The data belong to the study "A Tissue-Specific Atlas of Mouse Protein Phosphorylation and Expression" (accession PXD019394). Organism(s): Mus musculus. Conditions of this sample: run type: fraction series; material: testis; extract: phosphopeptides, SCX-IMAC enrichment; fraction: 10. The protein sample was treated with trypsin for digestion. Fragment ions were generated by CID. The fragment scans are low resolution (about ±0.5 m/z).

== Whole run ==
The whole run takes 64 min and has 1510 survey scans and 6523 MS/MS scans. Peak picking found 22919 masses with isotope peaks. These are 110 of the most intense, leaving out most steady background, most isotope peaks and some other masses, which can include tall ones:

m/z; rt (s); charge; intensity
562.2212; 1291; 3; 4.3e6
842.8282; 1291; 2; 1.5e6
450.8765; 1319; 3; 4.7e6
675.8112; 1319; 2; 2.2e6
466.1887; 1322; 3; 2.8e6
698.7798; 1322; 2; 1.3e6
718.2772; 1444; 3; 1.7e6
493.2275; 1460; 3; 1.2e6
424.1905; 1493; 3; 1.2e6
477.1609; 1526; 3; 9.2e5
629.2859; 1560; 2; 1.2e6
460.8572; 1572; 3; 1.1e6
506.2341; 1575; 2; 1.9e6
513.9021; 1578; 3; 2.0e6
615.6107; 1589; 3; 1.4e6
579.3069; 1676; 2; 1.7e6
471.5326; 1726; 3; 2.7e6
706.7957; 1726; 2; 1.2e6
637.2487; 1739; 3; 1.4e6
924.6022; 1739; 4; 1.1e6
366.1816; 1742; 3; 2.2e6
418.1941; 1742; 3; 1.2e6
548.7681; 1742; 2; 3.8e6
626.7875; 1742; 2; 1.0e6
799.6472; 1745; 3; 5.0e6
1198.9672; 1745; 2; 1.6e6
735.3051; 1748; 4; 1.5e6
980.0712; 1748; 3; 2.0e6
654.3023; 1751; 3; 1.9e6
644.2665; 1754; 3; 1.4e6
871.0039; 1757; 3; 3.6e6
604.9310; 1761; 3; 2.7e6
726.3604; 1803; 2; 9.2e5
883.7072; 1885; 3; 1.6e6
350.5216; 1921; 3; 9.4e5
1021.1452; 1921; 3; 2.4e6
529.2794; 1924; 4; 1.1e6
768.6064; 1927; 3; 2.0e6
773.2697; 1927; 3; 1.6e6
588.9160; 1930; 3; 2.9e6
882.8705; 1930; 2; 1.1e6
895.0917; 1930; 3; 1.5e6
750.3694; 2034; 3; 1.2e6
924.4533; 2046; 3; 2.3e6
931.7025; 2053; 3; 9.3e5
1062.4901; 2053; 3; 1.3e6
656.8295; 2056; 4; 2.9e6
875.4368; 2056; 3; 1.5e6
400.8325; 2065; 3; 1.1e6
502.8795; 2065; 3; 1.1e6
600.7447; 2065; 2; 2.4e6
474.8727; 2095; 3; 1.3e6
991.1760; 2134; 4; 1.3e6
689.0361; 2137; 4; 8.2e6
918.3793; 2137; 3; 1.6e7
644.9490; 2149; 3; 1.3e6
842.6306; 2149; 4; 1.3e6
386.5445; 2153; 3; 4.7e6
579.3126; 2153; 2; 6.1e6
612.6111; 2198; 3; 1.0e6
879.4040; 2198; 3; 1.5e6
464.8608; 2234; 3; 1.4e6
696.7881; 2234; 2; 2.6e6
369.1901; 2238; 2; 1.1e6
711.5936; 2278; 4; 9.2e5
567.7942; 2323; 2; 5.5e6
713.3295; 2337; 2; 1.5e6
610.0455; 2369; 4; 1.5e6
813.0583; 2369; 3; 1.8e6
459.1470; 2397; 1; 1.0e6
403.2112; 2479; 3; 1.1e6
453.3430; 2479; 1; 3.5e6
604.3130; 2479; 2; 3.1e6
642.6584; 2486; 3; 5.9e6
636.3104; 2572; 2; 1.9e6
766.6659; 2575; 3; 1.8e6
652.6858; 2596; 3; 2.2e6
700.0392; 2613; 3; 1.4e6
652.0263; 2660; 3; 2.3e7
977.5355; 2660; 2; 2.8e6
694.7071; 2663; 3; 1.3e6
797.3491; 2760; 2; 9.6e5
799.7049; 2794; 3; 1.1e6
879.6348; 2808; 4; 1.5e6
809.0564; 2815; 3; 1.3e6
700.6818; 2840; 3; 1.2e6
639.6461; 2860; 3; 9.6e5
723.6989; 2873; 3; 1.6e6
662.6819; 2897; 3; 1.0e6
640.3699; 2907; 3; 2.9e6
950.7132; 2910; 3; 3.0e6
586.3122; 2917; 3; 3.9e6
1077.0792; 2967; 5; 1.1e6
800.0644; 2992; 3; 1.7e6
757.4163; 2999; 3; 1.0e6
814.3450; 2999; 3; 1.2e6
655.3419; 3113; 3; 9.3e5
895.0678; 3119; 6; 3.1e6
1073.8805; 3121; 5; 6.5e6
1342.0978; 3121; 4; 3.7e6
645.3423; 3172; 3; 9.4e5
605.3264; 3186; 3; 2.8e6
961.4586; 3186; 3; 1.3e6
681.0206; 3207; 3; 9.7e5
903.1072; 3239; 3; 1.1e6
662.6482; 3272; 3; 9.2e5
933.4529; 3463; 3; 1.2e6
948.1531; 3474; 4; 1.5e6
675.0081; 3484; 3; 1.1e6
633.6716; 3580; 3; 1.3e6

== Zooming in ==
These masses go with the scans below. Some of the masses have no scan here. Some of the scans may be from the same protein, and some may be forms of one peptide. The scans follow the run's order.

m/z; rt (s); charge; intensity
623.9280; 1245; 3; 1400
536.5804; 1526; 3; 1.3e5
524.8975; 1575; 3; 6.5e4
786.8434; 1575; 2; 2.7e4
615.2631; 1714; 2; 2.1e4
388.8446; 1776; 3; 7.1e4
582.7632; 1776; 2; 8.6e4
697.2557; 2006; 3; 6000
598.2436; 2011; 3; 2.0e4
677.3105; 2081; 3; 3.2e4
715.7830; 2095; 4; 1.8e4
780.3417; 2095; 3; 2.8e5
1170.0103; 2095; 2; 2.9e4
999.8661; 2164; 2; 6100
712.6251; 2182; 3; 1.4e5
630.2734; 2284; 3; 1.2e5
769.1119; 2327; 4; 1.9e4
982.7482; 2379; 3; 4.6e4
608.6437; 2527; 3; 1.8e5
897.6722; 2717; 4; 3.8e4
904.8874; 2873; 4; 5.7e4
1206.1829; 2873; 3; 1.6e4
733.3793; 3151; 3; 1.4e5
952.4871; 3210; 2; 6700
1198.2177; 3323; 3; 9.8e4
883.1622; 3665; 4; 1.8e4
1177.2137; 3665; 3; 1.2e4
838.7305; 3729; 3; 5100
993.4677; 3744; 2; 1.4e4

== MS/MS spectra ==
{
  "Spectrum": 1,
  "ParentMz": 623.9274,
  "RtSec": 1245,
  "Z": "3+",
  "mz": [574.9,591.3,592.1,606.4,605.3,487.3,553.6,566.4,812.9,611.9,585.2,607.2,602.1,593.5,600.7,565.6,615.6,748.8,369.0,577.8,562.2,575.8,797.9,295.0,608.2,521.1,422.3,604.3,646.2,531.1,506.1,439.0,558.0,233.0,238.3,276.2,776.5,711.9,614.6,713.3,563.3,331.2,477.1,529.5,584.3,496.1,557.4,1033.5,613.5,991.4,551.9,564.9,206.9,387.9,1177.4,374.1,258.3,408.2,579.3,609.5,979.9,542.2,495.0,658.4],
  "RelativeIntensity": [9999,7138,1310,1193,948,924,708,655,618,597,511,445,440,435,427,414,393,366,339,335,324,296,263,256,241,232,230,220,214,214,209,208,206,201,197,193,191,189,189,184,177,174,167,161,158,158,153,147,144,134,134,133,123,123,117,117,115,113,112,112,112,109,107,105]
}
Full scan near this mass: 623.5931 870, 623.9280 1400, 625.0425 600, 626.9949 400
Fragment matches: -
Potential peptides: not identified

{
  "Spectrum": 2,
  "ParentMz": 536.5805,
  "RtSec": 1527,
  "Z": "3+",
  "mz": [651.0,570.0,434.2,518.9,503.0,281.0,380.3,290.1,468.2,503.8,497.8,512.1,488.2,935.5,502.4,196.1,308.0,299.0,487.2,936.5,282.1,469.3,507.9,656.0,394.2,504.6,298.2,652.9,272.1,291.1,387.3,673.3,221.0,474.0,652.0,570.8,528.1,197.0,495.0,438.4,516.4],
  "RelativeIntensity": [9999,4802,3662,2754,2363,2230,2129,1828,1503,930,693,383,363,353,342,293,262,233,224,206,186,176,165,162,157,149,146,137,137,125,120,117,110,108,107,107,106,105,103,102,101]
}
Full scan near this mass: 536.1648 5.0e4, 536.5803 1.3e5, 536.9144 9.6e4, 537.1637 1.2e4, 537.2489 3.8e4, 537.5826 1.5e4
Fragment matches:
mz,ion
570.0,b11^2
468.2,b9^2
512.1,b5-H2O
935.5,b9
936.5,b9+i
Potential peptides:
* DGMLIAYGNGFIT(+79.97)R (55%)

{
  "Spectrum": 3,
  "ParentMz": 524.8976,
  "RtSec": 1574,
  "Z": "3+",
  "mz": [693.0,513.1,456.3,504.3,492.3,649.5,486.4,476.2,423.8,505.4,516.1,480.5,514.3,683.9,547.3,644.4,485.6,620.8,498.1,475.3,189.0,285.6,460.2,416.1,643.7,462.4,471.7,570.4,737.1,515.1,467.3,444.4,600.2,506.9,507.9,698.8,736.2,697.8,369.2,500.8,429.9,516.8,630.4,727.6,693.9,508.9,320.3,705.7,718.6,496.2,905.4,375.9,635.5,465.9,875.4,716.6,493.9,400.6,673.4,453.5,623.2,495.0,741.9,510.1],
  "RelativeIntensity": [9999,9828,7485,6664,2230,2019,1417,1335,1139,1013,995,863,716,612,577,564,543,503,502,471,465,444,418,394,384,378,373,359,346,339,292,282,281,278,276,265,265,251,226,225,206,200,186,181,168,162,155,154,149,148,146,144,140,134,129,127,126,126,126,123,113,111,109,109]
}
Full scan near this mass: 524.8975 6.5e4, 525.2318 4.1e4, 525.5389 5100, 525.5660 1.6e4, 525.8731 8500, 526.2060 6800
Fragment matches:
mz,ion
693.0,y13^2
456.3,y13-H2O^3 or y5-NH3
492.3,precursor-H3PO4^3
649.5,y12^2
547.3,y10^2
620.8,y11^2
189.0,b2
416.1,y4
643.7,y13-H3PO4^2
600.2,y12-H3PO4^2
736.2,y14^2
369.2,y7^2
905.4,b9-H3PO4
Potential peptides:
* TSSGFRAES(+79.97)PGPGSR (98%)

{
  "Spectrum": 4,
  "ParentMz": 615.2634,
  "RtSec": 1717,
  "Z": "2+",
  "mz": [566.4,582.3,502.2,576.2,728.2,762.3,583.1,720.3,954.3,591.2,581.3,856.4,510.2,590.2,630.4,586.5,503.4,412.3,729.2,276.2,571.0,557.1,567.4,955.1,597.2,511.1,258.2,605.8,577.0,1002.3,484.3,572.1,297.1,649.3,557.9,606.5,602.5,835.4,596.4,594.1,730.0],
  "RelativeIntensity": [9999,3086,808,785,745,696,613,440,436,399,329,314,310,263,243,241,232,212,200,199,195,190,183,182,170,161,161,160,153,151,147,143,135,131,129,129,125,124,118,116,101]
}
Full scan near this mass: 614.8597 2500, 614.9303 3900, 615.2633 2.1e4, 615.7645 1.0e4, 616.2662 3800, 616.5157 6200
Fragment matches:
mz,ion
566.4,precursor-H3PO4^2
502.2,y4
728.2,b6
720.3,y6
954.3,b8
581.3,b5
856.4,b8-H3PO4
510.2,b4
630.4,b6-H3PO4
412.3,b4-H3PO4
729.2,b6+i
955.1,b8+i
297.1,b3-H3PO4
Potential peptides:
* RAS(+79.97)DAFPEEK (99%)

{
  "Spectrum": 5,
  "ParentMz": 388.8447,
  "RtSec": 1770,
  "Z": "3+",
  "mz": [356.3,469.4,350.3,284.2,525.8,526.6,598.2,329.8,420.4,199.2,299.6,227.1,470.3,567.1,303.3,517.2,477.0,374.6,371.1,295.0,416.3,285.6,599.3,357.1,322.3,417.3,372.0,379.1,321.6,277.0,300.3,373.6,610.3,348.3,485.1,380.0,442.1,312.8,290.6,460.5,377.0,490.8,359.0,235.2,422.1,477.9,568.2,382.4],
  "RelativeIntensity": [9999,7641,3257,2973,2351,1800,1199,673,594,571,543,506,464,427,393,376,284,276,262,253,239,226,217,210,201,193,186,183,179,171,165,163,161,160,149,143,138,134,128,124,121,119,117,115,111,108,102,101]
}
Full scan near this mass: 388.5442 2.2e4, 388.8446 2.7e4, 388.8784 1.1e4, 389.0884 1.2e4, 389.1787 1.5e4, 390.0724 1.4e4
Fragment matches:
mz,ion
356.3,precursor-H3PO4^3
469.4,b4
284.2,y4^2
598.2,b5
303.3,y2
599.3,b5+i
322.3,b3
Potential peptides:
* LAHFEPS(+79.97)QR (99%)

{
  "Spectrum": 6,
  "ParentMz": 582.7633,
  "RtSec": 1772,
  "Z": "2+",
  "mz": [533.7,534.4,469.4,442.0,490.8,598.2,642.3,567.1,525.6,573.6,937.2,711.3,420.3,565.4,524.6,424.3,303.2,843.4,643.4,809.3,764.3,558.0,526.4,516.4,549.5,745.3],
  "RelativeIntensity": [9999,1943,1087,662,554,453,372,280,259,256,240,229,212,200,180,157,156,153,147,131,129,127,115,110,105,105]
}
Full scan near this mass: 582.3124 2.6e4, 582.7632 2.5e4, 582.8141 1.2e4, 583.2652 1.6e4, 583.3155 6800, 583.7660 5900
Fragment matches:
mz,ion
533.7,precursor-H3PO4^2
469.4,b4 or y4-H3PO4
442.0,y7-H3PO4^2
490.8,y7^2
567.1,y4
303.2,y2
764.3,b7-H3PO4
745.3,y6-H3PO4
Potential peptides:
* LAHFEPS(+79.97)QR (99%)

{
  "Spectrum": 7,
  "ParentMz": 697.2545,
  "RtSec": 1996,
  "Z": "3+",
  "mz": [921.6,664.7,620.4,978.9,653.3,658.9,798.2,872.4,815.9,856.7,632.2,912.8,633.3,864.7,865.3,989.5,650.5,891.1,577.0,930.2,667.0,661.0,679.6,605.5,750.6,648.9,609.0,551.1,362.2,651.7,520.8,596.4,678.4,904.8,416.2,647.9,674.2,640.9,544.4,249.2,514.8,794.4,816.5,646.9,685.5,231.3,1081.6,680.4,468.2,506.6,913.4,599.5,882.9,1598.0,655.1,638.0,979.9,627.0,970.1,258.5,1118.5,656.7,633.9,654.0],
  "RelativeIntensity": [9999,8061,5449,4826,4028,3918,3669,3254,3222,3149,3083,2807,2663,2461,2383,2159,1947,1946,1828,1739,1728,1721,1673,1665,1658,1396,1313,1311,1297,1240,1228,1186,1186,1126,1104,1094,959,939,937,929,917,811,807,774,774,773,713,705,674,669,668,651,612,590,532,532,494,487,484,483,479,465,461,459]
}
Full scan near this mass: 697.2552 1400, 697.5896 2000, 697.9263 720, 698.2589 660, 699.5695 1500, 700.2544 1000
Fragment matches:
mz,ion
921.6,b16^2
664.7,precursor-H3PO4^3
620.4,b17-H3PO4^3
978.9,b17^2
658.9,y17^3
798.2,y14^2
872.4,b16-H3PO4^2
815.9,b15-H3PO4^2
912.8,b16-NH3^2 or b16-H2O^2
864.7,b15^2
577.0,b15^3
930.2,y16^2 or b17-H3PO4^2
648.9,b11^2
362.2,y3
520.8,b14-H3PO4^3
544.4,b15-H3PO4^3
249.2,y2
514.8,b9-H3PO4^2
794.4,y7
468.2,a4
506.6,b8^2
Potential peptides:
* DDKHGS(+79.97)YENAVHS(+79.97)GALDD (90%)
* DDKHGSY(+79.97)ENAVHS(+79.97)GALDD (5%)

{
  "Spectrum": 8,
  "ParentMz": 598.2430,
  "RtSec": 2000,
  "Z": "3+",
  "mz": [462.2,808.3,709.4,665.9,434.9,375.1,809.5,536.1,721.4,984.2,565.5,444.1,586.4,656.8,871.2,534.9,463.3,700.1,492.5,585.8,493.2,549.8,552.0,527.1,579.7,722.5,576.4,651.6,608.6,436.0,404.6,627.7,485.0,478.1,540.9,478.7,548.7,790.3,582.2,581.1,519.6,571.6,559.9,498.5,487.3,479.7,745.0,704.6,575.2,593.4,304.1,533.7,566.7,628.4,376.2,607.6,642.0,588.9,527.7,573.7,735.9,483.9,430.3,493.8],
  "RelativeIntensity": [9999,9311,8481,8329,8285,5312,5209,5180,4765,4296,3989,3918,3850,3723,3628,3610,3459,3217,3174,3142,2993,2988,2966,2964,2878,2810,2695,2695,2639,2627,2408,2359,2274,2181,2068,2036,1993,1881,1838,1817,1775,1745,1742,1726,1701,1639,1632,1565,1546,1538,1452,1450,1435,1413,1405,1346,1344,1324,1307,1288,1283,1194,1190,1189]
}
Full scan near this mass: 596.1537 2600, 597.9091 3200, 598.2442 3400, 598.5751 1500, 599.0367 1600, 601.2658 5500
Fragment matches:
mz,ion
462.2,y4
808.3,y7
709.4,b13^2
665.9,b12^2
375.1,y3
809.5,y7+i
536.1,b10^2
721.4,y6
984.2,b9
565.5,precursor-H3PO4^3
871.2,b8
463.3,y4+i
492.5,b9^2
722.5,y6+i
404.6,y7^2
790.3,y7-H2O or y14^2
487.3,b10-H3PO4^2
745.0,b14^2
575.2,y5-H2O
593.4,y5
304.1,y2
376.2,y3+i
735.9,b14-H2O^2
Potential peptides:
* GRSS(+79.97)GAC(+57.02)DISQMSAER isolated at M+1 (50%)
* GRS(+79.97)SGAC(+57.02)DISQMSAER isolated at M+1 (45%)

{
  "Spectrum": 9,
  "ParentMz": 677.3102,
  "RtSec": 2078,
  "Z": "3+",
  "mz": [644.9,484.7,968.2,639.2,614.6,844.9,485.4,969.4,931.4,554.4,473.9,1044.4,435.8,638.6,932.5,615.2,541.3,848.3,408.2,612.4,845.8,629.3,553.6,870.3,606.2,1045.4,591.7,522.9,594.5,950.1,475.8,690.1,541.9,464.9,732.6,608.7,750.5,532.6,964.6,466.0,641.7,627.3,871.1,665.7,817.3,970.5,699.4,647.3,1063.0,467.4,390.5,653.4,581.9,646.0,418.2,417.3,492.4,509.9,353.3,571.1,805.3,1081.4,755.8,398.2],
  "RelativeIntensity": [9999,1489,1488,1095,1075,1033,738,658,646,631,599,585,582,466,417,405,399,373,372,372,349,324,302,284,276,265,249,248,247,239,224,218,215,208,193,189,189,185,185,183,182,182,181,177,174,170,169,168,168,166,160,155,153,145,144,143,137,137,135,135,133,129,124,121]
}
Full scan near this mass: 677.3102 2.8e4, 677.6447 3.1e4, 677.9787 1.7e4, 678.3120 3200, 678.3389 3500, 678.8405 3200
Fragment matches:
mz,ion
644.9,precursor-H3PO4^3
484.7,y8^2
968.2,y8
844.9,b15-H3PO4^2
969.4,y8+i
931.4,b8-H2O
1044.4,b9-H2O
932.5,b8-H2O+i
541.3,y9^2
848.3,b7
870.3,y8-H3PO4
1045.4,b9-H2O+i
591.7,y10^2
871.1,y8-H3PO4+i
Potential peptides:
* RIQSS(+79.97)PVTLPGDKC(+57.02)S(+79.97)PK (85%)
* RIQS(+79.97)SPVTLPGDKC(+57.02)S(+79.97)PK (15%)

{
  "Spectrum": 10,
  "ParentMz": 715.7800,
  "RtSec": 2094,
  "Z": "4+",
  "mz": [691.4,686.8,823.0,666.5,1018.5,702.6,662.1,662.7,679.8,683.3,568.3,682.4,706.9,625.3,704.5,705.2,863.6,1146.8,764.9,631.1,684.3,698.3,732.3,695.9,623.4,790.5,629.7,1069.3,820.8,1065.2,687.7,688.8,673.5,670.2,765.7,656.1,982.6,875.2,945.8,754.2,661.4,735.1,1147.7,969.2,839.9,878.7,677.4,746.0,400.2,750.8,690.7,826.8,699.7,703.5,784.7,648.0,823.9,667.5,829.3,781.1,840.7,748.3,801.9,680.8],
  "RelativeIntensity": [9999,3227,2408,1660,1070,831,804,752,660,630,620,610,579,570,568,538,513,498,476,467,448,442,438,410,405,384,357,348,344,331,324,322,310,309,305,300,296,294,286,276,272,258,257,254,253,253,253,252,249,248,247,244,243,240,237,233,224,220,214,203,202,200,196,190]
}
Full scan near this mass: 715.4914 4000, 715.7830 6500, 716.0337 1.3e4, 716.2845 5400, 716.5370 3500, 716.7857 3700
Fragment matches:
mz,ion
691.4,precursor-H3PO4^4
1018.5,b18^2
568.3,y6
400.2,y4
Potential peptides:
* LPAPAKPEQDS(+79.97)DS(+79.97)DS(+79.97)EGAAEGPAGAPR (55%)

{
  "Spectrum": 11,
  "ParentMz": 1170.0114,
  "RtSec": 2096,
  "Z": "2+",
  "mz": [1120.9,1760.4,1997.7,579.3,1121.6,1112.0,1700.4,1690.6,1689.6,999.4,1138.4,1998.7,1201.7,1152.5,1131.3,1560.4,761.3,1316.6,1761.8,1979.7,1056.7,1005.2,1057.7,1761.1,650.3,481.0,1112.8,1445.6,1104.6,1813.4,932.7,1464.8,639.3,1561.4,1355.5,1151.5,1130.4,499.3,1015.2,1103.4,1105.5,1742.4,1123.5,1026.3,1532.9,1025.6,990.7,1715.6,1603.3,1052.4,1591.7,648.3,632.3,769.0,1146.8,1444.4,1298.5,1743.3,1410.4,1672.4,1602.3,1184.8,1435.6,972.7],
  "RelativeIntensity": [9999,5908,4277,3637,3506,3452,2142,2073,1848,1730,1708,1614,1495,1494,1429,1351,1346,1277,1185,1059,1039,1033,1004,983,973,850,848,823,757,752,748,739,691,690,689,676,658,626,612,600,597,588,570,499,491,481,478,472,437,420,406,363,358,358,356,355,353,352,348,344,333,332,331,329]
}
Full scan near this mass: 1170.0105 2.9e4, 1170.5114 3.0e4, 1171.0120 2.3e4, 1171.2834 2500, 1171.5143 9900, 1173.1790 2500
Fragment matches:
mz,ion
1120.9,precursor-H3PO4^2
1760.4,b16
1997.7,b19-H3PO4
579.3,y5
1700.4,y15
1690.6,b15+i
1689.6,b15
999.4,b19-H3PO4^2
1138.4,y10
1998.7,b19-H3PO4+i
1201.7,b11
1560.4,b14
761.3,y7-H2O
1316.6,b12
1056.7,y19^2
650.3,y6
481.0,y5-H3PO4
1445.6,b13
639.3,b6
1561.4,b14+i
1355.5,y13-H3PO4
1715.6,y16-H3PO4
632.3,y6-H2O
1298.5,b12-H2O
1435.6,y13-H2O
Potential peptides:
* KVAQVLSC(+57.02)EGEDEDEAPGT(+79.97)PK (99%)

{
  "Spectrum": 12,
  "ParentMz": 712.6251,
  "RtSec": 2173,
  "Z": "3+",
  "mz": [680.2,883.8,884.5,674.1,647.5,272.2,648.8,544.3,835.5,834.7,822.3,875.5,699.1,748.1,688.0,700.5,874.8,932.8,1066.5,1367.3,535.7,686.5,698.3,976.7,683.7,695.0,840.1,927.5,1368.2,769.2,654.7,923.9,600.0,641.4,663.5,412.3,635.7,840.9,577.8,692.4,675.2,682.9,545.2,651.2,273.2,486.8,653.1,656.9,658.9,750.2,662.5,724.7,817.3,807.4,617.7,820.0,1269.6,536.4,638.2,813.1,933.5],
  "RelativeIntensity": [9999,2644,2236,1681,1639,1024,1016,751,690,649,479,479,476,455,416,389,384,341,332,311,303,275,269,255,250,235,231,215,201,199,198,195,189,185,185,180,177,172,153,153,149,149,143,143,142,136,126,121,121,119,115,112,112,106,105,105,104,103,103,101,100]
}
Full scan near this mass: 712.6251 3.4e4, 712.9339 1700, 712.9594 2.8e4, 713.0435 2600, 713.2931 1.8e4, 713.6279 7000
Fragment matches:
mz,ion
680.2,precursor-H3PO4^3
883.8,b16-H3PO4^2
884.5,y7
272.2,y2
544.3,b6-H3PO4
748.1,y12^2
1066.5,b10
535.7,y8^2
683.7,y17^3
545.2,b6-H3PO4+i
1269.6,b12-H3PO4
Potential peptides:
* SSSRGS(+79.97)PTPEWDMKAS(+79.97)PR (25%)
* S(+79.97)SSRGSPTPEWDMKAS(+79.97)PR (25%)
* SS(+79.97)SRGSPTPEWDMKAS(+79.97)PR (25%)
* SSS(+79.97)RGSPTPEWDMKAS(+79.97)PR (20%)

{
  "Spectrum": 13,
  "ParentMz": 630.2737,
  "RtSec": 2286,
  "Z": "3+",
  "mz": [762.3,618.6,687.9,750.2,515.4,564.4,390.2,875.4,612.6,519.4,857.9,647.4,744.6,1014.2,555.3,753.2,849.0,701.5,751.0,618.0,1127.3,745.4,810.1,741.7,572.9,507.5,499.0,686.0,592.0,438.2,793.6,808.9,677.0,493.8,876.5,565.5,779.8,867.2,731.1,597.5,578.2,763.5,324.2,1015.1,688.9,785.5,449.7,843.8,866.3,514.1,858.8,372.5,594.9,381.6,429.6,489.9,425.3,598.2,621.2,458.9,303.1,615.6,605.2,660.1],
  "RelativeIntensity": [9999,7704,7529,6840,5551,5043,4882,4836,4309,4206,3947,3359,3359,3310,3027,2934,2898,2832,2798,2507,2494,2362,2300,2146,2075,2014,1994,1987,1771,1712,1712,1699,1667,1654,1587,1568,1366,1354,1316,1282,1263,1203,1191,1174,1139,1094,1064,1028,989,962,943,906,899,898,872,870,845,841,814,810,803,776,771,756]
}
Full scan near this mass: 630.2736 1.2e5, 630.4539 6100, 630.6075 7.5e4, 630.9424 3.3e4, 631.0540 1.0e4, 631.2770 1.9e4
Fragment matches:
mz,ion
762.3,y6
750.2,b13^2
515.4,b10-H3PO4^2
564.4,b10^2
390.2,y3
875.4,y7
612.6,y10^2
519.4,y4
857.9,b15^2
647.4,y5
744.6,y12^2
1014.2,b9
555.3,y9^2
701.5,b13-H3PO4^2
1127.3,b10
572.9,b11-H3PO4^2
507.5,b9^2
686.0,b12^2
808.9,y13^2 or b15-H3PO4^2
876.5,y7+i
867.2,b8
763.5,y6+i
324.2,y5^2
1015.1,b9+i
425.3,b8-H2O^2
458.9,b9-H3PO4^2
303.1,y2
Potential peptides:
* KGSES(+79.97)PNSFLDQESQR (70%)
* KGS(+79.97)ESPNSFLDQESQR (25%)

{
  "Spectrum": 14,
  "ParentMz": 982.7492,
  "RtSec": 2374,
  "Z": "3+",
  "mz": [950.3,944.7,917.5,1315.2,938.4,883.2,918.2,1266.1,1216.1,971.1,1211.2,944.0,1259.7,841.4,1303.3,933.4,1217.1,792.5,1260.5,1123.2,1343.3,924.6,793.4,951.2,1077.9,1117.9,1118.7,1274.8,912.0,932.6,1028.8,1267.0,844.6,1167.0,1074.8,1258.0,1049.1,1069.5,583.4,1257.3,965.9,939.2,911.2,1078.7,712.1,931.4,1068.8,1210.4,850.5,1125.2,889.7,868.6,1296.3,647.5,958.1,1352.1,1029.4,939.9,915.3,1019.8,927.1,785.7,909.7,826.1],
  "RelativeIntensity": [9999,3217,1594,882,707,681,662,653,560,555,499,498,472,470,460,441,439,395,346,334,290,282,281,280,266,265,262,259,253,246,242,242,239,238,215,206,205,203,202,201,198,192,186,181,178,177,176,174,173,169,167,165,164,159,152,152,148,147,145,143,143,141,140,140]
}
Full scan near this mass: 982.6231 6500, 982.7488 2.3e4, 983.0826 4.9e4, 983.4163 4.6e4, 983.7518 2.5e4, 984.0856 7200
Fragment matches:
mz,ion
950.3,precursor-H3PO4^3
944.7,y24^3
1216.1,y20^2
1259.7,y21^2
1303.3,b23-H3PO4^2
792.5,y7
1028.8,b18-H3PO4^2
1167.0,y20-H3PO4^2
Potential peptides:
* NSVQSGES(+79.97)DS(+79.97)DEEEESREPPIKLPK (45%)
* NSVQSGES(+79.97)DSDEEEES(+79.97)REPPIKLPK (25%)
* NSVQSGESDS(+79.97)DEEEES(+79.97)REPPIKLPK (10%)

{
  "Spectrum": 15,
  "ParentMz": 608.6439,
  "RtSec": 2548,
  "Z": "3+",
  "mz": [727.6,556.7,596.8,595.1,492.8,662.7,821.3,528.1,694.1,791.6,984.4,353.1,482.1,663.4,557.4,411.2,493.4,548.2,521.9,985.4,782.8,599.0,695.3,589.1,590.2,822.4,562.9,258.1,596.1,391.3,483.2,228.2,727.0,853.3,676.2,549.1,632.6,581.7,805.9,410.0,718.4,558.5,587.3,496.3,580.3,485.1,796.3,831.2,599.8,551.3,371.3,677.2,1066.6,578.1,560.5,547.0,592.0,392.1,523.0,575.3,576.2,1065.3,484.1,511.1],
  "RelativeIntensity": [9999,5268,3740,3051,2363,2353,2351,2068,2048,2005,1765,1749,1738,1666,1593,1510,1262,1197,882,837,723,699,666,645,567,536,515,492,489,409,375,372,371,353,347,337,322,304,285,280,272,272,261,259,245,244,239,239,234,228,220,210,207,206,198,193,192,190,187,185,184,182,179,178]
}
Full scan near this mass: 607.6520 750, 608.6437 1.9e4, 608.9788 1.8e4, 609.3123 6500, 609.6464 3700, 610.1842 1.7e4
Fragment matches: -
Potential peptides: no confident match

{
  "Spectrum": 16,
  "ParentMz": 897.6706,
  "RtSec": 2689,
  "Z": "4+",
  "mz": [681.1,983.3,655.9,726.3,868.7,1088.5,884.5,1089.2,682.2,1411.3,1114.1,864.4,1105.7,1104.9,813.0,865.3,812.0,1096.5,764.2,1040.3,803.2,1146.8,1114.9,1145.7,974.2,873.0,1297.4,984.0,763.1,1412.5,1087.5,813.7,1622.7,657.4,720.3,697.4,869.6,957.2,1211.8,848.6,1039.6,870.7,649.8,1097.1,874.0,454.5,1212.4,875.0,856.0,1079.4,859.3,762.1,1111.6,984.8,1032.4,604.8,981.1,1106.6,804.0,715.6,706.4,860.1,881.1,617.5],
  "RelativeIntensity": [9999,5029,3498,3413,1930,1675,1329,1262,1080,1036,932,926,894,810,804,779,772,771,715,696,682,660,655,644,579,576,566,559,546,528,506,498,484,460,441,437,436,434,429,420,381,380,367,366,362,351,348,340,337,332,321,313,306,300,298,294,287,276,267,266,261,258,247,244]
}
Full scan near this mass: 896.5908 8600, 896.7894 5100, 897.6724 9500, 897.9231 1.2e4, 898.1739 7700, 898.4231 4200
Fragment matches:
mz,ion
681.1,y13^2
983.3,y18^2
655.9,y18^3
726.3,y20^3
1088.5,y20^2
1411.3,b13
1114.1,b20^2
1105.7,b32-H3PO4^3 or b20-NH3^2
1104.9,b20-H2O^2
813.0,y15^2
1040.3,y19^2
1145.7,y21^2
1297.4,b12
1412.5,b13+i
1622.7,b15
657.4,b13-H3PO4^2
1032.4,b19^2
Potential peptides:
* TS(+79.97)SDSALHTSVMNPNPQDTYPGPTPPSVLPSRR isolated at M+1 (20%)
* TSS(+79.97)DSALHTSVMNPNPQDTYPGPTPPSVLPSRR isolated at M+1 (20%)
* TSSDS(+79.97)ALHTSVMNPNPQDTYPGPTPPSVLPSRR isolated at M+1 (20%)
* TSSDSALHTS(+79.97)VMNPNPQDTYPGPTPPSVLPSRR isolated at M+1 (15%)

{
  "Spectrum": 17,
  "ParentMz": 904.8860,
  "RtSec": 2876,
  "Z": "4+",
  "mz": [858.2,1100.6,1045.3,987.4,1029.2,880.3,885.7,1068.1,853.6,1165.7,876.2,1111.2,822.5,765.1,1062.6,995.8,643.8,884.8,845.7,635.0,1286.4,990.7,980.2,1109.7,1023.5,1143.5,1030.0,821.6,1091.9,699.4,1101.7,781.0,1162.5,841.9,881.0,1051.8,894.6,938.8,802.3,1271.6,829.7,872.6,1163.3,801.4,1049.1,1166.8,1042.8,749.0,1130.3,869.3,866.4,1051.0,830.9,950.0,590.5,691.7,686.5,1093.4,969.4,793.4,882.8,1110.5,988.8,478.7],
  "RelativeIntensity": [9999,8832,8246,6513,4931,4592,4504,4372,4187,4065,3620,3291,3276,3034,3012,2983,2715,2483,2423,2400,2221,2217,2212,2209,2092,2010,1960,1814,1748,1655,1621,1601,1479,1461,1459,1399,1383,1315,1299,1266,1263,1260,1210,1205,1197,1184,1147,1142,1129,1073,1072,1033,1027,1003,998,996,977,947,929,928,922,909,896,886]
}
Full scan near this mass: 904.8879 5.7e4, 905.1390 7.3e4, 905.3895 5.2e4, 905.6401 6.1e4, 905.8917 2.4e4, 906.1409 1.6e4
Fragment matches:
mz,ion
1045.3,y18^2
987.4,y17^2
1029.2,y27^3
880.3,precursor-H3PO4^4
1111.2,y29^3 or y30-H3PO4^3
822.5,b15^2
765.1,b14^2
1062.6,y28^3
643.8,b12^2
980.2,b18^2
1109.7,y19^2
1091.9,b20^2
1271.6,b23^2
801.4,y13^2 or y21^3
590.5,y5
Potential peptides:
* MGPFVERGPDEAIEDGEEGS(+79.97)EDDAEWVVTKDK (90%)
* MGPFVERGPDEAIEDGEEGSEDDAEWVVT(+79.97)KDK (5%)

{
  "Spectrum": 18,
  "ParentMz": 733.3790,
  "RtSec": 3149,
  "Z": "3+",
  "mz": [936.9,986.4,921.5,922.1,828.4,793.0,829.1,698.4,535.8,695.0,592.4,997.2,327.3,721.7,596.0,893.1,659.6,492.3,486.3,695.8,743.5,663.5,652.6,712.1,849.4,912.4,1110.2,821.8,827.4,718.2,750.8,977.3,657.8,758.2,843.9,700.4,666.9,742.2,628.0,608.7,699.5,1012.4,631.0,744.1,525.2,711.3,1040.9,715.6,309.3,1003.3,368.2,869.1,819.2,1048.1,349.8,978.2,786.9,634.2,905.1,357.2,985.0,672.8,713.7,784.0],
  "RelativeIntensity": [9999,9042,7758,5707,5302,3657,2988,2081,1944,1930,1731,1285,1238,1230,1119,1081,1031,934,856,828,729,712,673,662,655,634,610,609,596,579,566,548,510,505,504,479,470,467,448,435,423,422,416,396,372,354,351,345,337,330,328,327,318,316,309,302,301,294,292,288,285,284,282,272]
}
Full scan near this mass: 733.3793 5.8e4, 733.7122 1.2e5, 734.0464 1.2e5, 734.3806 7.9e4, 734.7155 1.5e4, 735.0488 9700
Fragment matches:
mz,ion
921.5,y17^2
828.4,y15^2
793.0,y14^2
698.4,y6
535.8,y9^2
592.4,y10^2
893.1,y16^2
492.3,y8^2
486.3,y4
743.5,y13^2
663.5,y12^2
827.4,y7
628.0,y11^2
699.5,y6+i
525.2,b6-H2O
357.2,b4
Potential peptides:
* EGGIGEAVC(+57.02)AAISREPDIVVR (99%)

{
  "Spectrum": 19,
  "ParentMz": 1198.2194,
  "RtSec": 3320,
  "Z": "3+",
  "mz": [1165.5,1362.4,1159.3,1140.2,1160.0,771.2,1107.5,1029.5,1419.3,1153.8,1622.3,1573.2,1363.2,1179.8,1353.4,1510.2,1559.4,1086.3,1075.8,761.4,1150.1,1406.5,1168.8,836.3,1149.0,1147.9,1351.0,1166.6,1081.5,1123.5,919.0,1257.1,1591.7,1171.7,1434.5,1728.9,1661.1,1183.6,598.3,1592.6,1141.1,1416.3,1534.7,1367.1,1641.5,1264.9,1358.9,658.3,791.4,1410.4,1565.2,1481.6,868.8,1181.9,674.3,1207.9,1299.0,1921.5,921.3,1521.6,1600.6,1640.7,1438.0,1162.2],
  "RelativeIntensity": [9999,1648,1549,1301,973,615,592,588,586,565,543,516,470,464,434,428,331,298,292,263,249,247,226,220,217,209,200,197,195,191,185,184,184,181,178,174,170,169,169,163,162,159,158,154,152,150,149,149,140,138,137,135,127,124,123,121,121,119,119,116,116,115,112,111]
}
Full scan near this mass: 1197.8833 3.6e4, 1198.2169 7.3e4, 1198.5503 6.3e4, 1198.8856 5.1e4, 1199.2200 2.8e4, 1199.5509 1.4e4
Fragment matches:
mz,ion
1165.5,precursor-H3PO4^3
1362.4,y25^2
1140.2,y31^3 or b32^3
771.2,b8-H3PO4
1029.5,y19^2
1622.3,b30^2
1573.2,b30-H3PO4^2
1353.4,y25-H2O^2
1510.2,y29-H3PO4^2
1559.4,y29^2
761.4,y7
Potential peptides:
* SSHYGGS(+79.97)LPNVNQIGC(+57.02)GLAEFQSPLHSPLDSSR isolated at M+1 (90%)

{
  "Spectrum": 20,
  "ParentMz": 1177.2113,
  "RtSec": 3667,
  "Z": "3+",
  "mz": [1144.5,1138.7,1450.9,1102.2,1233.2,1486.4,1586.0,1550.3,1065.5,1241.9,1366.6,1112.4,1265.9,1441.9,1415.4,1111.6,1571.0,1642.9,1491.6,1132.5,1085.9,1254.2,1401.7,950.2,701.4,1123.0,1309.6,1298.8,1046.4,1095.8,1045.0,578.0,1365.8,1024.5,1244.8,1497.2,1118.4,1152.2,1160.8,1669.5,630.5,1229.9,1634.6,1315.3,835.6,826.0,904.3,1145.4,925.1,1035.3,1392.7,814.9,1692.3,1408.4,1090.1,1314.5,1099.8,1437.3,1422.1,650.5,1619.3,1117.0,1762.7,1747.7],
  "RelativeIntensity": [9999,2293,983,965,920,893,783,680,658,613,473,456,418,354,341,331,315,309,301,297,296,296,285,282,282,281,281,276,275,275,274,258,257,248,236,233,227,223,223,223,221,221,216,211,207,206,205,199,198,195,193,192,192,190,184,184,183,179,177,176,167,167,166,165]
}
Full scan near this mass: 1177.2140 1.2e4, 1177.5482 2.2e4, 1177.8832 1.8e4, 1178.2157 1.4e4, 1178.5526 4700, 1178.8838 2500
Fragment matches:
mz,ion
1144.5,precursor-H3PO4^3
1450.9,b24^2
1102.2,y29-H3PO4^3
1233.2,y21^2
1486.4,y25^2 or b25^2
1586.0,b27^2
1065.5,b9
1241.9,y22-H3PO4^2
1366.6,b23-H3PO4^2
1415.4,b23^2
1571.0,y14
1642.9,b28^2
1401.7,b24-H3PO4^2
701.4,y7
1309.6,b22-H3PO4^2
630.5,y6
1392.7,b12-H3PO4
1762.7,b15-H3PO4
1747.7,b14
Potential peptides:
* KFGPEFEDDS(+79.97)EEEQLVKQELEELAAQANVK (99%)

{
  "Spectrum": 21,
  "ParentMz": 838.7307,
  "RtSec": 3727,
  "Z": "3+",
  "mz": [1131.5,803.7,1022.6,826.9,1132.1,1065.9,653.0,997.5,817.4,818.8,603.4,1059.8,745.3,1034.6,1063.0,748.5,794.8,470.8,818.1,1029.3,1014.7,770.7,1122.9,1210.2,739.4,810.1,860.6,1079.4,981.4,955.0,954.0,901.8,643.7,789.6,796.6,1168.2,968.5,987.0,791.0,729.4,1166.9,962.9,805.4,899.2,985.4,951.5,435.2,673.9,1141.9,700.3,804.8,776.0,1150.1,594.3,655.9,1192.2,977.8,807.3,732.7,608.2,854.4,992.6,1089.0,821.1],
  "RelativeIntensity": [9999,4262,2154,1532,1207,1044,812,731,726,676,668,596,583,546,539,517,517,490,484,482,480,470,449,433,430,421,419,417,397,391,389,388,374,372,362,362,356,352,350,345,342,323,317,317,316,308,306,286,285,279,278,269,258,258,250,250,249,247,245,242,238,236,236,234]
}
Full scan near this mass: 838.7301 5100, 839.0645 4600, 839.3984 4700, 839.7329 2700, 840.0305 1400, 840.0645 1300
Fragment matches:
mz,ion
1131.5,b20^2
803.7,b21^3
1022.6,b18^2
1065.9,b19^2
653.0,b12^2
968.5,y8
608.2,y5
Potential peptides:
* LVADNHQQDLAVLESC(+57.02)LHSMFS (90%)

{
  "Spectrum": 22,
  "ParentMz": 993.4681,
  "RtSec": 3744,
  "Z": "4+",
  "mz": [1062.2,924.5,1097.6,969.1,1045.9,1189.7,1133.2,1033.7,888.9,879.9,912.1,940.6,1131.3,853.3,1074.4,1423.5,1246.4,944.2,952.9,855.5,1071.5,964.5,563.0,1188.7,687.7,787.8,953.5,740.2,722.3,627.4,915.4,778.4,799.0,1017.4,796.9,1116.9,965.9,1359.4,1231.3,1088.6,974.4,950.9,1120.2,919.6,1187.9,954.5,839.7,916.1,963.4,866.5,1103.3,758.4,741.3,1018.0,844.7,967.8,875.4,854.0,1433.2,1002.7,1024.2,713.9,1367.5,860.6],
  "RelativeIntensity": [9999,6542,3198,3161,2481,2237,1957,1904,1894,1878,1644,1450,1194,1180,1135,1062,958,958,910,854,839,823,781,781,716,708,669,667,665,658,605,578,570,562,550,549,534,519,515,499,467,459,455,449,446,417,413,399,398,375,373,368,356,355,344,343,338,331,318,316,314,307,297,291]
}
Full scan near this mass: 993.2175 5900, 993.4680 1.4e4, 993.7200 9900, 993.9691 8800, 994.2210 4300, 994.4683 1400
Fragment matches:
mz,ion
1062.2,y19^2
924.5,b16^2
1097.6,y20^2
1045.9,b19^2 or y29^3
1189.7,y22^2
1133.2,y21^2
1033.7,y18^2
888.9,b15^2
940.6,y16^2
1131.3,b21^2
853.3,b14^2
1074.4,b20^2
1423.5,b26^2 or b27-H3PO4^2
1246.4,y23^2
944.2,b17-H2O^2
952.9,b17^2
855.5,y14^2
1071.5,b29^3 or b30-H3PO4^3
1017.4,b18^2
758.4,y6
875.4,b16-H3PO4^2
1433.2,y27^2
Potential peptides:
* RTS(+79.97)S(+79.97)EDLRDATSLLAAGEGGLLDEVEPLRPDELER isolated at M+1 (25%)
* RTS(+79.97)SEDLRDATS(+79.97)LLAAGEGGLLDEVEPLRPDELER isolated at M+1 (10%)
* RTSS(+79.97)EDLRDATS(+79.97)LLAAGEGGLLDEVEPLRPDELER isolated at M+1 (10%)
* RT(+79.97)SS(+79.97)EDLRDATSLLAAGEGGLLDEVEPLRPDELER isolated at M+1 (10%)

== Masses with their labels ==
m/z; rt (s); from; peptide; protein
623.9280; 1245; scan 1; unassigned; -
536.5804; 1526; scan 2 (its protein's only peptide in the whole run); DGMLIAYGNGFIT(+79.97)R (uncertain); Ppara, if the peptide is right (rests on one peptide)
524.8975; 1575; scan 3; TSSGFRAES(+79.97)PGPGSR; Mycbp2
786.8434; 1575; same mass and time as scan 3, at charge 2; TSSGFRAES(+79.97)PGPGSR; Mycbp2
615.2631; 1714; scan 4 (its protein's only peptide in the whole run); RAS(+79.97)DAFPEEK; Brca1 (rests on one peptide)
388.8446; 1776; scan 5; LAHFEPS(+79.97)QR; Dhx9
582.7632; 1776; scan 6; LAHFEPS(+79.97)QR; Dhx9
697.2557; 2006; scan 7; DDKHGS(+79.97)YENAVHS(+79.97)GALDD (site uncertain); Tcp1
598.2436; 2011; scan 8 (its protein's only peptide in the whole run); GRSS(+79.97)GAC(+57.02)DISQMSAER isolated at M+1 (site uncertain); Baz1a (rests on one peptide)
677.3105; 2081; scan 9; RIQSS(+79.97)PVTLPGDKC(+57.02)S(+79.97)PK (site uncertain); Kif24
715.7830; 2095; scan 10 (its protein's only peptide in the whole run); LPAPAKPEQDS(+79.97)DS(+79.97)DS(+79.97)EGAAEGPAGAPR (uncertain); Nfatc2ip, if the peptide is right (rests on one peptide)
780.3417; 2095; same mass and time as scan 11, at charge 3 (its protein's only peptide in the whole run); KVAQVLSC(+57.02)EGEDEDEAPGT(+79.97)PK; Lig1 (rests on one peptide)
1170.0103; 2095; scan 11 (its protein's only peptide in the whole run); KVAQVLSC(+57.02)EGEDEDEAPGT(+79.97)PK; Lig1 (rests on one peptide)
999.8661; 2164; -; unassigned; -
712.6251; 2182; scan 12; SSSRGS(+79.97)PTPEWDMKAS(+79.97)PR (site uncertain); Kif24
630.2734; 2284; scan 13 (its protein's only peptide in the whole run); KGSES(+79.97)PNSFLDQESQR (site uncertain); Cnksr3 (rests on one peptide)
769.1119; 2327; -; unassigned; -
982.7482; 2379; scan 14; NSVQSGES(+79.97)DS(+79.97)DEEEESREPPIKLPK (only a guess); Mycbp2, if the peptide is right
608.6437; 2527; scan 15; unassigned; -
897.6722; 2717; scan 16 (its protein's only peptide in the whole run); TS(+79.97)SDSALHTSVMNPNPQDTYPGPTPPSVLPSRR isolated at M+1 (only a guess); Crtc2, if the peptide is right (rests on one peptide)
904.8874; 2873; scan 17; MGPFVERGPDEAIEDGEEGS(+79.97)EDDAEWVVTKDK (site uncertain); Ehd2
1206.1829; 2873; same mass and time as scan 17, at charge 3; MGPFVERGPDEAIEDGEEGS(+79.97)EDDAEWVVTKDK (site uncertain); Ehd2
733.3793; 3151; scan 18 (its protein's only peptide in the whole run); EGGIGEAVC(+57.02)AAISREPDIVVR; Tktl2 (rests on one peptide)
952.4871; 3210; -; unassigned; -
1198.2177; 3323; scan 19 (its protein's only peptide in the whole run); SSHYGGS(+79.97)LPNVNQIGC(+57.02)GLAEFQSPLHSPLDSSR isolated at M+1; Crtc2 (rests on one peptide)
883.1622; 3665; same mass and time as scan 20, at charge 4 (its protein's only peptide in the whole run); KFGPEFEDDS(+79.97)EEEQLVKQELEELAAQANVK; Ak9 (rests on one peptide)
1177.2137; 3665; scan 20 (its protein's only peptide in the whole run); KFGPEFEDDS(+79.97)EEEQLVKQELEELAAQANVK; Ak9 (rests on one peptide)
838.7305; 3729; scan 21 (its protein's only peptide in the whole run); LVADNHQQDLAVLESC(+57.02)LHSMFS; Predicted gene 1140 (A2BH01) (rests on one peptide)
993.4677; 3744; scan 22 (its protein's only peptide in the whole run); RTS(+79.97)S(+79.97)EDLRDATSLLAAGEGGLLDEVEPLRPDELER isolated at M+1 (only a guess); Slain2, if the peptide is right (rests on one peptide)

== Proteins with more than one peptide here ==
- Scans 9 and 12: 2 peptides of Kinesin-like protein KIF24 (Kif24, Q6NWW5). These scans cover residues 565-581 and 625-642 of its 1356 residues.